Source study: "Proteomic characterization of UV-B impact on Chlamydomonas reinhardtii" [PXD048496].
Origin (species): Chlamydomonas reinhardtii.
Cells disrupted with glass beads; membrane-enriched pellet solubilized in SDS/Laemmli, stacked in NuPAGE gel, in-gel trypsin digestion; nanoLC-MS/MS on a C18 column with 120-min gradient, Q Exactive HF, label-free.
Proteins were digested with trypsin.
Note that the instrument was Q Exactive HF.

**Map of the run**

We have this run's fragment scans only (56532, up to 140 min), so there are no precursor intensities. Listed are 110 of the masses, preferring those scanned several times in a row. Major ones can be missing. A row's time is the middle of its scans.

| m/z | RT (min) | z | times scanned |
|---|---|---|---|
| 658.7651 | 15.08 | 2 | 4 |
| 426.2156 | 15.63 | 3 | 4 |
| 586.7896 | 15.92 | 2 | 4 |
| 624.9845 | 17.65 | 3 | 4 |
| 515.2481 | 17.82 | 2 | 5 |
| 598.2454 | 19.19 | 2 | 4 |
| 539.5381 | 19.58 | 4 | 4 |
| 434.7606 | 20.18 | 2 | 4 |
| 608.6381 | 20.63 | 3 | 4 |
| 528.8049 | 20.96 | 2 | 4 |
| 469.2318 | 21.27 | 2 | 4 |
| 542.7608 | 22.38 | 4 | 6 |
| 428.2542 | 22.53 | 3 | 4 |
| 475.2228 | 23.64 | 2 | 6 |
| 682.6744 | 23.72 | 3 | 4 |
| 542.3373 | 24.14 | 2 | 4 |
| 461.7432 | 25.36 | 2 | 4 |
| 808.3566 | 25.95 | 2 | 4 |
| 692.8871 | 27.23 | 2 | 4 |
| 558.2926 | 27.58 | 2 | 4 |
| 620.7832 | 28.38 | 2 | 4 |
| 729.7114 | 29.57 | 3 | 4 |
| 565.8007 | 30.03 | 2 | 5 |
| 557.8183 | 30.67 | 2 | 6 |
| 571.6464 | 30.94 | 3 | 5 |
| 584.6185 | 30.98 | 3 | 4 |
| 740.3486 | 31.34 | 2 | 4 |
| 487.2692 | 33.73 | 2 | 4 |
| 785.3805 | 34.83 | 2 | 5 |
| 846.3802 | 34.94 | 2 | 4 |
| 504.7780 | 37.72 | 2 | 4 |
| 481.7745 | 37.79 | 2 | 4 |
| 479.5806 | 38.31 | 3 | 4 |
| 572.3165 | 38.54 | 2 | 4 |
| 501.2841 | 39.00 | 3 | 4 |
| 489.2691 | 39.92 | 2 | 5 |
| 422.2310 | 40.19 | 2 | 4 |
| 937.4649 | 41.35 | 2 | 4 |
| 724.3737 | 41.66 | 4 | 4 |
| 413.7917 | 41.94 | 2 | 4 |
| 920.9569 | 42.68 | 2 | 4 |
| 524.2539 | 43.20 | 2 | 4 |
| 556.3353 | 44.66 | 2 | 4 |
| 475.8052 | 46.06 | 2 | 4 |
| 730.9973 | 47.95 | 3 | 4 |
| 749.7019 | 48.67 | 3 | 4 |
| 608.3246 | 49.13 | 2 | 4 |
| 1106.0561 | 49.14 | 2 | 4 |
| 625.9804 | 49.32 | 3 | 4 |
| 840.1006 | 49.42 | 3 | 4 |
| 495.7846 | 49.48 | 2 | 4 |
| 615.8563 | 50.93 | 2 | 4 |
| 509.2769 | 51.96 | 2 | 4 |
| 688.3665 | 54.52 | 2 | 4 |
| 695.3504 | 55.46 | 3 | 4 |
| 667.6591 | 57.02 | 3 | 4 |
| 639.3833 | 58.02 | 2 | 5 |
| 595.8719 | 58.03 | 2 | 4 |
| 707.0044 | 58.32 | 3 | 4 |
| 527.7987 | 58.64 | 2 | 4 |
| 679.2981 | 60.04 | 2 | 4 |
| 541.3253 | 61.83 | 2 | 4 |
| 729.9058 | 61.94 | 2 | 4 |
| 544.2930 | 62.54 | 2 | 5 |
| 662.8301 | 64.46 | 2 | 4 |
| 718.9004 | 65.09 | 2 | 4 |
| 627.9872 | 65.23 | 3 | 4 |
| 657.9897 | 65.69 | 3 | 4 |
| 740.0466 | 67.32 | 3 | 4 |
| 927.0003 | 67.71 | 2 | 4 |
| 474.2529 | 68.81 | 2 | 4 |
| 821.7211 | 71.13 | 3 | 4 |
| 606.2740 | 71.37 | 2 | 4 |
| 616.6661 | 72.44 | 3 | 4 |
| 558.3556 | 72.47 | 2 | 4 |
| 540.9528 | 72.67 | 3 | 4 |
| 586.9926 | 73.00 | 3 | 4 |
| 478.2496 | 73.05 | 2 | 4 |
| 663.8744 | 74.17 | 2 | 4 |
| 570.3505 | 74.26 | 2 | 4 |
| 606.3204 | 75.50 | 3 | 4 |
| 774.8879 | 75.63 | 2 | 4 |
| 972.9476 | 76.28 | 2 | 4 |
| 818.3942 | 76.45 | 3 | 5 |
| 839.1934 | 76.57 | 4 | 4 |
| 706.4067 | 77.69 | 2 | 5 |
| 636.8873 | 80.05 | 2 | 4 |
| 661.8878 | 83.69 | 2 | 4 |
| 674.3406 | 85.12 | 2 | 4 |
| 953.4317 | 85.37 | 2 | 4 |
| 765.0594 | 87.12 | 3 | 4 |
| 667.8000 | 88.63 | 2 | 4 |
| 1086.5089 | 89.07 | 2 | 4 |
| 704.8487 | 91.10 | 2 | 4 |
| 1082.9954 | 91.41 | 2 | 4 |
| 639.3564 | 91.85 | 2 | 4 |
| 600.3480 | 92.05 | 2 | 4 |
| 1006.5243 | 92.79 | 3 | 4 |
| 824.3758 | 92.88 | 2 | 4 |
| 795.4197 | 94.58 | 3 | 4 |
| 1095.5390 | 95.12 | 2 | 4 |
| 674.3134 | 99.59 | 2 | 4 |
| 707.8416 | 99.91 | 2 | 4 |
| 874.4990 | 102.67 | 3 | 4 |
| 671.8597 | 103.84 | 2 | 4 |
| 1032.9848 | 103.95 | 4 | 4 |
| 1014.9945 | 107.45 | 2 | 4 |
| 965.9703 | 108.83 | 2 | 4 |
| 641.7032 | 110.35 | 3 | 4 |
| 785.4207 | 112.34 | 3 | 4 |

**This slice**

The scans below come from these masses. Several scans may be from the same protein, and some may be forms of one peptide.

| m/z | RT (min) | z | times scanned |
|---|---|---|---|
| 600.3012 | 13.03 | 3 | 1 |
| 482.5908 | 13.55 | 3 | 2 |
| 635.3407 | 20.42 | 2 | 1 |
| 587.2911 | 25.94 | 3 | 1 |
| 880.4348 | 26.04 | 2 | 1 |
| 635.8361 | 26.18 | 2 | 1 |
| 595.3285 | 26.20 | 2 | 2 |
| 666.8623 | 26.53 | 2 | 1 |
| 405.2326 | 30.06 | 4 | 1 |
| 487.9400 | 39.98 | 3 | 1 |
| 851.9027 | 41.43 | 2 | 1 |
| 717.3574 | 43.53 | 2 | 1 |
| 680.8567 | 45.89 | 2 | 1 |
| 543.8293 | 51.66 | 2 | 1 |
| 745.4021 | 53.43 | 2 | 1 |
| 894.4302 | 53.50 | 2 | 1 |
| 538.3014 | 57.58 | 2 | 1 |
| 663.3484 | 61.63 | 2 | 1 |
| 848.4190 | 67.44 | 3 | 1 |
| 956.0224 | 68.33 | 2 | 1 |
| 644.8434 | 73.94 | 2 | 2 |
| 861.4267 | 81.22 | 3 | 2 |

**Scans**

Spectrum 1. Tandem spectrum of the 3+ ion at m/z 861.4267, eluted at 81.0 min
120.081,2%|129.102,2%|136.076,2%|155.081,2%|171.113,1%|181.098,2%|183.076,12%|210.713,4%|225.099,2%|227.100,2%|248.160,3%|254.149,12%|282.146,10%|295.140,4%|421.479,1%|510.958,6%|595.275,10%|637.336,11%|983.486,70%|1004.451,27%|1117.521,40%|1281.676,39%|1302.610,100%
Leading candidate: unassigned

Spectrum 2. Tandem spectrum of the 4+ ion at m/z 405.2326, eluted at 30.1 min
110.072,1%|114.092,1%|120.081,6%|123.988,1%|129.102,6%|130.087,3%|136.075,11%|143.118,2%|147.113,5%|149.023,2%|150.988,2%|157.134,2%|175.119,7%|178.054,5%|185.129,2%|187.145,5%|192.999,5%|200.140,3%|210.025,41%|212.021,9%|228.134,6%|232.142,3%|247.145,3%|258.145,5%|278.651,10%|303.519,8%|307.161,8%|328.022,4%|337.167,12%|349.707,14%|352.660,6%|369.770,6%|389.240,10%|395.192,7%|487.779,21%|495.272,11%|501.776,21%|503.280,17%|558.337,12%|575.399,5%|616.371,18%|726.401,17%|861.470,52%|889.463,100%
Leading candidate: RRQDGIYIINLEK, high
Fragment matches:
| m/z | ion |
|---|---|
| 129.10 | y1-H2O |
| 130.09 | y1-NH3 |
| 136.08 | Imm-Y |
| 147.11 | y1 |
| 200.14 | internal IN-CO |
| 228.13 | internal IN |
| 258.15 | y2-H2O |
| 278.65 | b4 2+ |
| 307.16 | b5 2+ |
| 389.24 | y3 |
| 501.78 | b8 2+ |
| 503.28 | y4 |
| 616.37 | y5 |
| 726.40 | b6 |
| 861.47 | a7 |
| 889.46 | b7 |

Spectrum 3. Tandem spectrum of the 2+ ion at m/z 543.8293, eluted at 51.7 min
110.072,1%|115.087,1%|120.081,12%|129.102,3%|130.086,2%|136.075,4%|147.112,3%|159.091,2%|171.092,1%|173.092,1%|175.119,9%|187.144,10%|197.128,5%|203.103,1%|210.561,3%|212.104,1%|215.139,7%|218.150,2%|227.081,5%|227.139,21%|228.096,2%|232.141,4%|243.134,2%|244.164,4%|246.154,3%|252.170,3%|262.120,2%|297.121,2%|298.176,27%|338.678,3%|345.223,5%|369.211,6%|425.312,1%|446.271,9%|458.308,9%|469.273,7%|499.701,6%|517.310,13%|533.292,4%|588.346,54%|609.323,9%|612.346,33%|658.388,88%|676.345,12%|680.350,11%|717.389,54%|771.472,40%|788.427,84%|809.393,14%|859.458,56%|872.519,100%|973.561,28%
Leading candidate: ITTLAELVAR, high
Fragment matches:
| m/z | ion |
|---|---|
| 175.12 | y1 |
| 187.14 | a2 |
| 197.13 | b2-H2O |
| 203.10 | internal TT |
| 215.14 | b2 |
| 243.13 | internal EL |
| 246.15 | y2 |
| 298.18 | b3-H2O |
| 345.22 | y3 |
| 458.31 | y4 |
| 658.39 | y6 |
| 771.47 | y7 |
| 872.52 | y8 |
| 973.56 | y9 |

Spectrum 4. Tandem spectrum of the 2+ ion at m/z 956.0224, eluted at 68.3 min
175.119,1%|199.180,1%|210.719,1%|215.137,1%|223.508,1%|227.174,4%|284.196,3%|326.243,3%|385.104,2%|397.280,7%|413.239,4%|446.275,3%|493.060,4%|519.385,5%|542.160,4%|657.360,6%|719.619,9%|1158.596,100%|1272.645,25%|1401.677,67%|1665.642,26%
Leading candidate: IIVAIENPQDIC(cam)VLSAR, high
Fragment matches:
| m/z | ion |
|---|---|
| 175.12 | y1 |
| 199.18 | a2 |
| 227.17 | b2 |
| 284.20 | internal IVA |
| 326.24 | b3 |
| 397.28 | b4 |
| 413.24 | internal VAIE |
| 446.28 | y4 |
| 1158.60 | y10 |
| 1272.65 | y11 |
| 1401.68 | y12 |

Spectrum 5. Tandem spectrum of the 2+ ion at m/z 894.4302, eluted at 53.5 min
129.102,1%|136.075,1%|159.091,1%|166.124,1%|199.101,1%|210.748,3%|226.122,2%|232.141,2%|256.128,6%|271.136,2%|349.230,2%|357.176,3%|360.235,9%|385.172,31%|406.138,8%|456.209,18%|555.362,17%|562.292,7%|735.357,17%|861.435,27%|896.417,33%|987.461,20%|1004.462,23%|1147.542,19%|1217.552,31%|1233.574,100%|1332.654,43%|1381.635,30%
Leading candidate: (fo)-LNEAVNEEWLSDKGR, fairly high
Fragment matches:
| m/z | ion |
|---|---|
| 159.09 | Imm-W |
| 232.14 | y2 |
| 256.13 | b2 |
| 357.18 | a3 |
| 360.24 | y3 |
| 385.17 | b3 |
| 456.21 | b4 |
| 562.29 | y5 |
| 1233.57 | y10 |
| 1332.65 | y11 |

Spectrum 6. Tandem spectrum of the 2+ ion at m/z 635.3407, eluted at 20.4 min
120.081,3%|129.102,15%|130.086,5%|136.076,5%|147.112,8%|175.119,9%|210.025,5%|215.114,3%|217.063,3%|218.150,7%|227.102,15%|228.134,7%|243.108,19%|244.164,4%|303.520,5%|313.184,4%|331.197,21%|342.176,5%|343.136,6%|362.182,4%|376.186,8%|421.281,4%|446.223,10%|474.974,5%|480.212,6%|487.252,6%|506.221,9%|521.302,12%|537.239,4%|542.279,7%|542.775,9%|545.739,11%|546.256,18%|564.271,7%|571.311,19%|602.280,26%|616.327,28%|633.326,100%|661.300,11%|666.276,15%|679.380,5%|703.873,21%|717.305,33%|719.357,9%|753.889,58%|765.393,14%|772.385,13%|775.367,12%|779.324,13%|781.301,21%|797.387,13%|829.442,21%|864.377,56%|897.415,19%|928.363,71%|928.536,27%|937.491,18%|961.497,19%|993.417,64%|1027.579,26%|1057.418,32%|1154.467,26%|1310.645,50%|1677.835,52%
Leading candidate: NGAVVNVGIDPSK, fairly high
Fragment matches:
| m/z | ion |
|---|---|
| 129.10 | y1-H2O |
| 130.09 | y1-NH3 |
| 147.11 | y1 |
| 215.11 | a3 |
| 243.11 | b3 |
| 313.18 | y3-H2O |
| 331.20 | y3 |
| 342.18 | b4 |
| 446.22 | y4 |
| 542.28 | y5-NH3 |
| 616.33 | y6 |
| 829.44 | y8 |
| 1027.58 | y10 |

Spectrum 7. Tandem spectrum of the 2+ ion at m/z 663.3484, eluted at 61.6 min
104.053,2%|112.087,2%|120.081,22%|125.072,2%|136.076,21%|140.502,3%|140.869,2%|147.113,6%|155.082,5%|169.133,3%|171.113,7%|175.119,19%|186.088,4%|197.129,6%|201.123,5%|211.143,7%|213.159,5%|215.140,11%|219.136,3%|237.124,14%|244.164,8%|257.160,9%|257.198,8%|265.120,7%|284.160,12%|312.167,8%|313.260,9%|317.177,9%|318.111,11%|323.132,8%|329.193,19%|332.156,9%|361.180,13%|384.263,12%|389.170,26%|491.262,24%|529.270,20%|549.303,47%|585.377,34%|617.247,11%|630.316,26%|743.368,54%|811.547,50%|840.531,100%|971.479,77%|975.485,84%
Leading candidate: not identified

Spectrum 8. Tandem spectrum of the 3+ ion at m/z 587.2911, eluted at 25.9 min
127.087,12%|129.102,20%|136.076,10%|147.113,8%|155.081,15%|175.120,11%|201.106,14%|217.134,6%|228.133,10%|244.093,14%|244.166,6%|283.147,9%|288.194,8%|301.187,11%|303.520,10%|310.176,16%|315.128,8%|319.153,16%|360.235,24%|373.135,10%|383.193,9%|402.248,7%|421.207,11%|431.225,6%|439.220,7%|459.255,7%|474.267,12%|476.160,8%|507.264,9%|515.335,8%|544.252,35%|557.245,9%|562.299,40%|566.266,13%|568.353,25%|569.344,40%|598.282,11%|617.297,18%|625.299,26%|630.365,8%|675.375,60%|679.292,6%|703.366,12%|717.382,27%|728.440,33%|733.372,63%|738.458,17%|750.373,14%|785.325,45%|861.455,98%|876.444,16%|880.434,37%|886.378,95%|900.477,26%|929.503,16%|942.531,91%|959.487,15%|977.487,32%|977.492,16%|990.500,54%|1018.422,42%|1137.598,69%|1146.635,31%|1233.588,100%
Relative to scan 5, the neutral mass is about 27.99 Da lighter. The peaks in common include scan 5's y3, y5 and y10. Moved by the same mass: scan 5's b2 to 228.13.
Leading candidate: LNEAVNEEWLSDKGR, high
Fragment matches:
| m/z | ion |
|---|---|
| 175.12 | y1 |
| 228.13 | b2 |
| 315.13 | internal NEA |
| 360.24 | y3 |
| 373.14 | internal NEE |
| 431.23 | y7 2+ |
| 562.30 | y5 |
| 617.30 | y10 2+ |
| 675.38 | y6 |
| 861.46 | y7 |
| 880.43 | p 2+ |
| 990.50 | y8 |
| 1233.59 | y10 |

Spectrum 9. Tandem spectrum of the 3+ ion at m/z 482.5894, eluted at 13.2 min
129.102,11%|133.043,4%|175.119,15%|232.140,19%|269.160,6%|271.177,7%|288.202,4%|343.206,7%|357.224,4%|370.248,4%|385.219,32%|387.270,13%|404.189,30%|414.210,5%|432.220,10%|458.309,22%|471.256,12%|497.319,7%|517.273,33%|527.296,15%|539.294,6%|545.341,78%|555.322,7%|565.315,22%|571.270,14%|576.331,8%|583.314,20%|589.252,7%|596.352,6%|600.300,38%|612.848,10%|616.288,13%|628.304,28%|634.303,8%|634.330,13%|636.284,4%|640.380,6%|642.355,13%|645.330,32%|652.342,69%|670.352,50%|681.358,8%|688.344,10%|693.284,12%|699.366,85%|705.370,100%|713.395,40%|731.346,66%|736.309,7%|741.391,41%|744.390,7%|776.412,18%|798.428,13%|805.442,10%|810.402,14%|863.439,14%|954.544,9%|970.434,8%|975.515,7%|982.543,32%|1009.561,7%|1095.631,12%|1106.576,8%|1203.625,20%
Leading candidate: RVEPTSAC(cam)SAVLR, high
Fragment matches:
| m/z | ion |
|---|---|
| 133.04 | Imm-C(cam) |
| 175.12 | y1 |
| 271.18 | y2-NH3 |
| 288.20 | y2 |
| 357.22 | a3 |
| 370.25 | y3-NH3 |
| 385.22 | b3 |
| 387.27 | y3 |
| 432.22 | y8 2+ |
| 458.31 | y4 |
| 545.34 | y5 |
| 555.32 | a5 |
| 565.32 | b5-H2O |
| 571.27 | b11-NH3 2+ |
| 583.31 | b5 |
| 642.36 | a6 |
| 645.33 | y12 2+ |
| 652.34 | b6-H2O |
| 670.35 | b6 |
| 688.34 | y6-NH3 |
| 705.37 | y6 |
| 713.40 | a7 |
| 741.39 | b7 |
| 776.41 | y7 |
| 863.44 | y8 |
| 970.43 | b9-H2O |
Probably co-isolated: RQELITQSQTLK (3+), giving b3 414.21, b4 527.30, y5 576.33, b5 640.38, y7 805.44

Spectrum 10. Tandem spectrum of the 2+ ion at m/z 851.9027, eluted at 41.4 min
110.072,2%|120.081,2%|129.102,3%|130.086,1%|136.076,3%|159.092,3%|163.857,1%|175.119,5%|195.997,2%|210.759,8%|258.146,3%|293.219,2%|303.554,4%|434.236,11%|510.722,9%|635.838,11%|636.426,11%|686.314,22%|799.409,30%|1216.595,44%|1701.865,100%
Leading candidate: EGWNGFNVIHDTASR, fairly high
Fragment matches:
| m/z | ion |
|---|---|
| 110.07 | Imm-H |
| 120.08 | Imm-F |
| 159.09 | Imm-W |
| 175.12 | y1 |
| 434.24 | y4 |
| 686.31 | y6 |
| 799.41 | y7 |
| 1216.60 | y11 |

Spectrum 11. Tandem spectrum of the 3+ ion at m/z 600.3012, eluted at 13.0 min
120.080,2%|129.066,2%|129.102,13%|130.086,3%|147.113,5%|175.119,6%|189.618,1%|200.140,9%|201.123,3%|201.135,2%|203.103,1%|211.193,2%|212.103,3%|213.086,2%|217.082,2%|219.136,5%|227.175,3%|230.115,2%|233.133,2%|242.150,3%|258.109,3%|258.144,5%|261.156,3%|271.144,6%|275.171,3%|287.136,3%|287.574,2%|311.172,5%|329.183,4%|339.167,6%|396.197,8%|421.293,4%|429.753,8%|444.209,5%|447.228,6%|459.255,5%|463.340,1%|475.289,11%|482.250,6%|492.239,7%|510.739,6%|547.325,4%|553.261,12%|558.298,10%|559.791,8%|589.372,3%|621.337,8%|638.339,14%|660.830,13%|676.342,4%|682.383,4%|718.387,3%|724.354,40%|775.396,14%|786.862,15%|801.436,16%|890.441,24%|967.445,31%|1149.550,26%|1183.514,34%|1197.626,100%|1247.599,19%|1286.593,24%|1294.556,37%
Leading candidate: ILTNAHC(cam)VDHYTQVK, fairly high
Fragment matches:
| m/z | ion |
|---|---|
| 129.10 | y1-H2O |
| 130.09 | y1-NH3 |
| 147.11 | y1 |
| 227.18 | b2 |
| 287.14 | internal TNA |
| 311.17 | y5-NH3 2+ |
| 329.18 | internal LTN |
| 475.29 | y4 |
| 638.34 | y5 |
| 775.40 | y6 |
| 786.86 | y13 2+ |
| 890.44 | y7 |
| 1149.55 | y9 |
| 1286.59 | y10 |

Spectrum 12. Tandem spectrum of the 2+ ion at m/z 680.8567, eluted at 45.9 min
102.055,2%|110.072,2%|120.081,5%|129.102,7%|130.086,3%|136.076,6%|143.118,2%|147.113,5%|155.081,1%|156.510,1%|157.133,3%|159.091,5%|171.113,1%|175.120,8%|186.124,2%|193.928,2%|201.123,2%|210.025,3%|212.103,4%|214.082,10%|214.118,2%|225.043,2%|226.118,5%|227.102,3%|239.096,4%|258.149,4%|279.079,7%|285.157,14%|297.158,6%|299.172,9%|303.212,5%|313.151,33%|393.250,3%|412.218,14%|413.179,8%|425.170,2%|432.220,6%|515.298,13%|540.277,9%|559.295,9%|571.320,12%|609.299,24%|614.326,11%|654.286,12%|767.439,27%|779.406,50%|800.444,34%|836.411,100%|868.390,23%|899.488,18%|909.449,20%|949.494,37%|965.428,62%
Leading candidate: (fo)-ANVVLPGAAYTEK, low
Fragment matches:
| m/z | ion |
|---|---|
| 102.06 | Imm-E |
| 129.10 | y1-H2O |
| 130.09 | y1-NH3 |
| 136.08 | Imm-Y |
| 147.11 | y1 |
| 214.08 | b2 |
| 226.12 | internal PGA |
| 285.16 | a3 |
| 297.16 | internal PGAA |
| 313.15 | b3 |
| 412.22 | b4 |
| 836.41 | y8 |
| 949.49 | y9 |

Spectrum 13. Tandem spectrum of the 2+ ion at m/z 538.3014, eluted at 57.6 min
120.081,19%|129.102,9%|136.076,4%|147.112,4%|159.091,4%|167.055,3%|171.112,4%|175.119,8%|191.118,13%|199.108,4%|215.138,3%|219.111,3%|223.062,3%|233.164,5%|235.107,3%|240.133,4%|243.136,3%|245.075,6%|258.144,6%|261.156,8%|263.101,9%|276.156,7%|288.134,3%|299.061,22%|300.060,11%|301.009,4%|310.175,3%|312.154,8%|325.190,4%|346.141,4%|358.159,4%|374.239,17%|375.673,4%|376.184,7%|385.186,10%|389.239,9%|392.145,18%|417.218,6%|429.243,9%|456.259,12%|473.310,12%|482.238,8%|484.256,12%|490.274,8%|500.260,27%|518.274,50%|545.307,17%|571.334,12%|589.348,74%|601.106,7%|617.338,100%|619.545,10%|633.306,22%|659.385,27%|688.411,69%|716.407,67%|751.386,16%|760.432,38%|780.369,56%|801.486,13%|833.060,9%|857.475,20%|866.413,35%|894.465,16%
Leading candidate: AFPTWVIGGK, high
Fragment matches:
| m/z | ion |
|---|---|
| 120.08 | Imm-F |
| 129.10 | y1-H2O |
| 147.11 | y1 |
| 159.09 | Imm-W |
| 191.12 | a2 |
| 219.11 | b2 |
| 261.16 | y3 |
| 374.24 | y4 |
| 417.22 | b4 |
| 429.24 | y8 2+ |
| 473.31 | y5 |
| 659.39 | y6 |
| 760.43 | y7 |
| 857.48 | y8 |

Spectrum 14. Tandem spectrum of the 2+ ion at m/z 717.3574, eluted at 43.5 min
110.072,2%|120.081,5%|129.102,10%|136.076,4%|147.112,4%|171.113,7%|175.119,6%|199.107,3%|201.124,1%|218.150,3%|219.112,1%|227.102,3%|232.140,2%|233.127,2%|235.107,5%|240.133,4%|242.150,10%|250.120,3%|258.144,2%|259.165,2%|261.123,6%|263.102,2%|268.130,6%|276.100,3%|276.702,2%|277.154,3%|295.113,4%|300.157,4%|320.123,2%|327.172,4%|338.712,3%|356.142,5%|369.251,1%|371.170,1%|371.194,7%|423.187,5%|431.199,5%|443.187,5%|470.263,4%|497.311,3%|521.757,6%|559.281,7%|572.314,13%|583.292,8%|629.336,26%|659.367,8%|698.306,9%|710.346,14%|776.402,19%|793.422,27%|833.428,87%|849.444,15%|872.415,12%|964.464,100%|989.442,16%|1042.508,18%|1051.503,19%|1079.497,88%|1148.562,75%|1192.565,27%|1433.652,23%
Leading candidate: VAALDMGFGPSAAAR, fairly high
Fragment matches:
| m/z | ion |
|---|---|
| 120.08 | Imm-F |
| 171.11 | b2 |
| 175.12 | y1 |
| 242.15 | b3 |
| 300.16 | internal ALD |
| 371.19 | internal AALD |
| 431.20 | internal ALDM |
| 470.26 | b5 |
| 572.31 | y6 |
| 583.29 | b6-H2O |
| 629.34 | y7 |
| 776.40 | y8 |
| 833.43 | y9 |
| 964.46 | y10 |
| 1079.50 | y11 |
| 1192.57 | y12 |

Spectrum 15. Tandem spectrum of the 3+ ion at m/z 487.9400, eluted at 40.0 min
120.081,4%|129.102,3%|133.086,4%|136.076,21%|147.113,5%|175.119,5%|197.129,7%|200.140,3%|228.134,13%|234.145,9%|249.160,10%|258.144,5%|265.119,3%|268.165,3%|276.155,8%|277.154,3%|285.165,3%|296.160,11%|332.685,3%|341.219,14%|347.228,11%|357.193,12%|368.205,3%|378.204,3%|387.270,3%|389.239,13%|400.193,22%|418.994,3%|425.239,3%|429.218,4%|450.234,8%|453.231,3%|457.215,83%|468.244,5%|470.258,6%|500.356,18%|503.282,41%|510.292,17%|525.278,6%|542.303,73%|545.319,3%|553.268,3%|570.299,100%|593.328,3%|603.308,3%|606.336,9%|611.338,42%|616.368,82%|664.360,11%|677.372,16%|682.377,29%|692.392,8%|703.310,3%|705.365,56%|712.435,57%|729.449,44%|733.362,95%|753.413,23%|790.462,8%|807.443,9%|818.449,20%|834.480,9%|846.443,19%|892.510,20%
Relative to scan 2, the neutral mass is about 156.10 Da lighter. The peaks in common include scan 2's y1, y3, y4 and y5. Shifted by that mass: scan 2's b6 to 570.30 (b5 here), b7 to 733.36 (b6 here).
Leading candidate: RQDGIYIINLEK, high
Fragment matches:
| m/z | ion |
|---|---|
| 129.10 | y1-H2O |
| 136.08 | Imm-Y |
| 147.11 | y1 |
| 200.14 | internal IN-CO |
| 228.13 | internal IN |
| 249.16 | internal IY-CO |
| 258.14 | y2-H2O |
| 276.16 | y2 |
| 277.15 | internal IY |
| 285.17 | b2 |
| 341.22 | internal IIN |
| 389.24 | y3 |
| 400.19 | b3 |
| 429.22 | a4 |
| 457.22 | b4 |
| 470.26 | internal INLE |
| 503.28 | y4 |
| 542.30 | a5 |
| 553.27 | b5-NH3 |
| 570.30 | b5 |
| 616.37 | y5 |
| 705.37 | a6 |
| 729.45 | y6 |
| 733.36 | b6 |
| 818.45 | a7 |
| 846.44 | b7 |
| 892.51 | y7 |

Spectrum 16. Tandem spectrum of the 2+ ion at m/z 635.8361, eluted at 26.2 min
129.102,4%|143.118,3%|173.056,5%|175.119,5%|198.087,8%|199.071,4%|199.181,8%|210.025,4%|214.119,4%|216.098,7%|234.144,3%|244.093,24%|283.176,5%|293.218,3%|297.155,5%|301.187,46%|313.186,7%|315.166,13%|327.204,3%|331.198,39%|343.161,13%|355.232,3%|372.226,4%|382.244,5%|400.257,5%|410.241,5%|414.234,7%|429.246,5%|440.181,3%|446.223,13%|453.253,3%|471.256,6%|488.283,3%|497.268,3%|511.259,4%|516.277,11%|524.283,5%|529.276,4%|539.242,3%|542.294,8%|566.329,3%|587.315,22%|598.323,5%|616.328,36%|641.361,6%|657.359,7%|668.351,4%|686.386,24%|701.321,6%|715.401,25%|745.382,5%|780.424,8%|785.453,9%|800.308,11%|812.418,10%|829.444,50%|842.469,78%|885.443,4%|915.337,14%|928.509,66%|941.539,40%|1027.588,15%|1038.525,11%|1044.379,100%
Relative to scan 6, this peptide measures about 0.99 Da heavier. Recurring here: scan 6's y3, y4, y6 and y8. Shifted by that mass: that scan's b3 to 244.09, b4 to 343.16.
Leading candidate: N(deam)GAVVNVGIDPSK, high
Fragment matches:
| m/z | ion |
|---|---|
| 129.10 | y1-H2O |
| 173.06 | b2 |
| 216.10 | a3 |
| 234.14 | y2 |
| 244.09 | b3 |
| 313.19 | y3-H2O |
| 315.17 | a4 |
| 327.20 | internal GAVV |
| 331.20 | y3 |
| 343.16 | b4 |
| 446.22 | y4 |
| 539.24 | b6-NH3 |
| 598.32 | y6-H2O |
| 616.33 | y6 |
| 715.40 | y7 |
| 812.42 | y8-NH3 |
| 829.44 | y8 |
| 928.51 | y9 |

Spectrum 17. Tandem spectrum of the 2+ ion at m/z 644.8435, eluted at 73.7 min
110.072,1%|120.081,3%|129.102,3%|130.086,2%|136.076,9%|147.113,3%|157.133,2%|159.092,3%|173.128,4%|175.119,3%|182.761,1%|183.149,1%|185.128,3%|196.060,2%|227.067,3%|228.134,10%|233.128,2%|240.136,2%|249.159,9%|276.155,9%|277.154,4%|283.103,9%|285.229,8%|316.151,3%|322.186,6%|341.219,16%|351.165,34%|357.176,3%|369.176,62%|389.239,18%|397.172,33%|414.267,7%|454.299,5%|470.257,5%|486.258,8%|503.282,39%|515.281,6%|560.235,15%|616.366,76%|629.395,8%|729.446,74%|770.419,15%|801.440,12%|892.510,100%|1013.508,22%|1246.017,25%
Compared with scan 15, this peptide measures about 173.13 Da lighter. The peaks in common include scan 15's y1, y2, y3, y4, y5, y6 and y7. Shifted by that mass: that scan's b3 to 227.07 (b2 here), b5 to 397.17 (b4 here), b6 to 560.24 (b5 here).
Leading candidate: (pyro)-QDGIYIINLEK, high
Fragment matches:
| m/z | ion |
|---|---|
| 129.10 | y1-H2O |
| 130.09 | y1-NH3 |
| 136.08 | Imm-Y |
| 147.11 | y1 |
| 227.07 | b2 |
| 228.13 | internal IN |
| 249.16 | internal IY-CO |
| 276.16 | y2 |
| 277.15 | internal IY |
| 341.22 | internal IIN |
| 357.18 | internal NLE |
| 369.18 | a4 |
| 389.24 | y3 |
| 397.17 | b4 |
| 454.30 | internal IINL |
| 470.26 | internal INLE |
| 486.26 | y4-NH3 |
| 503.28 | y4 |
| 560.24 | b5 |
| 616.37 | y5 |
| 729.45 | y6 |
| 892.51 | y7 |

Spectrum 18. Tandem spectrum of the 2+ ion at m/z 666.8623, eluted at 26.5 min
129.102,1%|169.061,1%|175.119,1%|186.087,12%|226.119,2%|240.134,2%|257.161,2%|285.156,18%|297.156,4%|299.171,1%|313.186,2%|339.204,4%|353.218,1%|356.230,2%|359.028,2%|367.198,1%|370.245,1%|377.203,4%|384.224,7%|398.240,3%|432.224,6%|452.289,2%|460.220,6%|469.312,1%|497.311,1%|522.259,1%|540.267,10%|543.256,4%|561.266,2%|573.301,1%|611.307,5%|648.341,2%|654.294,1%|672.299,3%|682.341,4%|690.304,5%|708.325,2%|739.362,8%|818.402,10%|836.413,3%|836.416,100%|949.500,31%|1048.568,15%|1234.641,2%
Leading candidate: ANVVLPGAAYTEK, high
Fragment matches:
| m/z | ion |
|---|---|
| 129.10 | y1-H2O |
| 169.06 | b2-NH3 |
| 186.09 | b2 |
| 226.12 | internal PGA |
| 257.16 | a3 |
| 285.16 | b3 |
| 297.16 | internal PGAA |
| 313.19 | internal NVV |
| 339.20 | internal LPGA |
| 356.23 | a4 |
| 367.20 | b4-NH3 |
| 377.20 | y3 |
| 384.22 | b4 |
| 460.22 | internal PGAAY |
| 469.31 | a5 |
| 497.31 | b5 |
| 522.26 | y4-H2O |
| 540.27 | y4 |
| 561.27 | internal PGAAYT |
| 611.31 | y5 |
| 682.34 | y6 |
| 739.36 | y7 |
| 818.40 | y8-H2O |
| 836.42 | y8 |
| 949.50 | y9 |
| 1048.57 | y10 |

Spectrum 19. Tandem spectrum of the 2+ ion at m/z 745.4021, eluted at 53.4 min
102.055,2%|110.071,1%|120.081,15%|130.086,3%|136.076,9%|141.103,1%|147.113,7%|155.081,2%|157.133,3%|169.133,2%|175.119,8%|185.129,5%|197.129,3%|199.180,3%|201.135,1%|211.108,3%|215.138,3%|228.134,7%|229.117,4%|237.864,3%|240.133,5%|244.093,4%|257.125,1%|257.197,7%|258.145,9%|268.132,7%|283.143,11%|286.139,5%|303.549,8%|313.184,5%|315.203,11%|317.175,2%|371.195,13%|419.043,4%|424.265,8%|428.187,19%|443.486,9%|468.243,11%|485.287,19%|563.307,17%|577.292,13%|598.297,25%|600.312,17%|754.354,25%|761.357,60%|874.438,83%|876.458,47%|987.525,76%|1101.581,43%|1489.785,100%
Compared with scan 15, the neutral mass is about 27.99 Da heavier. Shared peaks include that scan's y1. Moved by the same mass: that scan's b3 to 428.19, b5 to 598.30, b6 to 761.36, b7 to 874.44.
Leading candidate: (fo)-RQDGIYIINLEK, fairly high
Fragment matches:
| m/z | ion |
|---|---|
| 102.06 | Imm-E |
| 130.09 | y1-NH3 |
| 136.08 | Imm-Y |
| 147.11 | y1 |
| 228.13 | internal IN |
| 244.09 | internal QD |
| 258.15 | y2-H2O |
| 286.14 | internal DGI |
| 428.19 | b3 |
| 598.30 | b5 |
| 761.36 | b6 |
| 874.44 | b7 |
| 987.53 | b8 |
| 1101.58 | b9 |

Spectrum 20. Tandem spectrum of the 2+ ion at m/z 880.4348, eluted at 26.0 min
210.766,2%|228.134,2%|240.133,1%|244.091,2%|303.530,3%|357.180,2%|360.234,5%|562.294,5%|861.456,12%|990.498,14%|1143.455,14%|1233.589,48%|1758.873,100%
Same neutral mass as scan 8, in a different charge state and at about the same time. The peaks in common include that scan's b2, y3, y5, y7, y8 and y10.
Leading candidate: LNEAVNEEWLSDKGR, high
Fragment matches:
| m/z | ion |
|---|---|
| 228.13 | b2 |
| 244.09 | internal NE |
| 357.18 | b3 |
| 360.23 | y3 |
| 562.29 | y5 |
| 861.46 | y7 |
| 990.50 | y8 |
| 1233.59 | y10 |

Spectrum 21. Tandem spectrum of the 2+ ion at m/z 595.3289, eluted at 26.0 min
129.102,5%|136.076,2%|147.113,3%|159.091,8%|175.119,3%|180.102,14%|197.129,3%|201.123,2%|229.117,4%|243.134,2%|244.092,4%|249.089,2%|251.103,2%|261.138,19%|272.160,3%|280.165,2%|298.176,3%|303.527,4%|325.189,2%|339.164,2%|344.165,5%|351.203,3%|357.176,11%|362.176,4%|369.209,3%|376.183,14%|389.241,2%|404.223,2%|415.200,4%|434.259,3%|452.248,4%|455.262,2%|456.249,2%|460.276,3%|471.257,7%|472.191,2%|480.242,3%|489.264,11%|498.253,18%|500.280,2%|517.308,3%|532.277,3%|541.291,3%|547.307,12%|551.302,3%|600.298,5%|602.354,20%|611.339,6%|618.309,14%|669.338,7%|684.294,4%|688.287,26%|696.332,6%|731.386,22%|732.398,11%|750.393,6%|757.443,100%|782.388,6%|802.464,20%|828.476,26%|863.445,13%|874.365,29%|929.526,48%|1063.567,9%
Leading candidate: LM(ox)TAPLSAELK, high
Fragment matches:
| m/z | ion |
|---|---|
| 129.10 | y1-H2O |
| 147.11 | y1 |
| 197.13 | b2-CH4SO |
| 272.16 | internal LSA |
| 298.18 | b3-CH4SO |
| 344.17 | b3-H2O |
| 362.18 | b3 |
| 369.21 | b4-CH4SO |
| 389.24 | y3 |
| 415.20 | b4-H2O |
| 460.28 | y4 |
| 498.25 | internal PLSAE |
| 547.31 | y5 |
| 611.34 | internal PLSAEL |
| 757.44 | y7 |
| 828.48 | y8 |
| 929.53 | y9 |

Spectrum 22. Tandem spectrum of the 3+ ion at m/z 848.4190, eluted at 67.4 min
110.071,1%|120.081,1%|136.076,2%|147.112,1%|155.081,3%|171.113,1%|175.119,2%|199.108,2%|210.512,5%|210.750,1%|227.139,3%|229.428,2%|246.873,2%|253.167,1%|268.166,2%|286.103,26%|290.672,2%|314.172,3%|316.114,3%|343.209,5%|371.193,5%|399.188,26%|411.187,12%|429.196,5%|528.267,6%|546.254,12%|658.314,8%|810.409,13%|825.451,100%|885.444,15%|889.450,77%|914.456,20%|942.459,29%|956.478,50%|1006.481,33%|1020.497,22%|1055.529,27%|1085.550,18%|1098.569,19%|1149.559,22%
Leading candidate: (ac)-ALSQKEQDIQMMLAAQC(cam)HLGTK, fairly high
Fragment matches:
| m/z | ion |
|---|---|
| 110.07 | Imm-H |
| 147.11 | y1 |
| 227.14 | b2 |
| 314.17 | b3 |
| 528.27 | b9 2+ |
| 810.41 | b7-NH3 |
| 914.46 | y8 |
| 942.46 | b8 |
| 1055.53 | b9 |
| 1098.57 | y10 |

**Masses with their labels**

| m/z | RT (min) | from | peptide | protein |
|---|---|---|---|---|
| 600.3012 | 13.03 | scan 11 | ILTNAHC(cam)VDHYTQVK | Protease Do-like PDZ domain-containing protein (A0A2K3D0A8) |
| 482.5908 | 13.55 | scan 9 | RVEPTSAC(cam)SAVLR | Protease Do-like PDZ domain-containing protein (A0A2K3D0A8) |
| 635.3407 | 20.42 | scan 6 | NGAVVNVGIDPSK | Uncharacterized protein (A8HMG7) |
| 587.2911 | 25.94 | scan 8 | LNEAVNEEWLSDKGR | Uncharacterized protein (A8IVJ7) |
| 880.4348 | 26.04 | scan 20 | LNEAVNEEWLSDKGR | Uncharacterized protein (A8IVJ7) |
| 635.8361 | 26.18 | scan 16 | N(deam)GAVVNVGIDPSK | Uncharacterized protein (A8HMG7) |
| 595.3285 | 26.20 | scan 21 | LM(ox)TAPLSAELK | Uncharacterized protein (A8HMG7) |
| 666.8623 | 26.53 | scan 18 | ANVVLPGAAYTEK | Uncharacterized protein (A8IVJ7) |
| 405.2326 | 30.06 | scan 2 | RRQDGIYIINLEK | CHLREDRAFT_126059 |
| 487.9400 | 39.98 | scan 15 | RQDGIYIINLEK | CHLREDRAFT_126059 |
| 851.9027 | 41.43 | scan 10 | EGWNGFNVIHDTASR | Uncharacterized protein (A8IVJ7) |
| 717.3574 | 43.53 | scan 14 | VAALDMGFGPSAAAR | Uncharacterized protein (A8IVJ7) |
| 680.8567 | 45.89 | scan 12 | (fo)-ANVVLPGAAYTEK (only a guess) | Uncharacterized protein (A8IVJ7), if the peptide is right |
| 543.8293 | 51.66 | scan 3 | ITTLAELVAR | Protease Do-like PDZ domain-containing protein (A0A2K3D0A8) |
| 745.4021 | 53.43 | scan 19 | (fo)-RQDGIYIINLEK | CHLREDRAFT_126059 |
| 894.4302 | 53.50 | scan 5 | (fo)-LNEAVNEEWLSDKGR | Uncharacterized protein (A8IVJ7) |
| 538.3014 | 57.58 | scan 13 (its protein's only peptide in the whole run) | AFPTWVIGGK | LTO1 (rests on one peptide) |
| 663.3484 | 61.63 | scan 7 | not assigned | - |
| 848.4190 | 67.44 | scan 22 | (ac)-ALSQKEQDIQMMLAAQC(cam)HLGTK | CHLREDRAFT_126059 |
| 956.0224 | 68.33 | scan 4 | IIVAIENPQDIC(cam)VLSAR | CHLREDRAFT_126059 |
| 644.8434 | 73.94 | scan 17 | (pyro)-QDGIYIINLEK | CHLREDRAFT_126059 |
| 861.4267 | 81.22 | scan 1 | not assigned | - |

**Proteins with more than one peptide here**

- Scans 2, 4, 15, 17, 19 and 22: 5 peptides of Small ribosomal subunit protein uS2 (CHLREDRAFT_126059, A8IB25). These scans cover residues 2-23, 36-48 and 59-75 of its 279 residues.
- Scans 3, 9 and 11: 3 peptides of Protease Do-like PDZ domain-containing protein (CHLRE_13g579901v5, A0A2K3D0A8). These scans cover residues 185-199, 383-395 and 551-560 of its 680 residues.
- Scans 5, 8, 10, 14, 18 and 20: 4 peptides of Uncharacterized protein (CHLRE_12g535950v5, A8IVJ7). These scans cover residues 296-310, 520-549 and 594-606 of its 733 residues. Scan 12 may belong here too.
- Scans 6, 16 and 21: 2 peptides of Uncharacterized protein (CHLRE_01g040000v5, A8HMG7). These scans cover residues 29-39 and 90-102 of its 145 residues.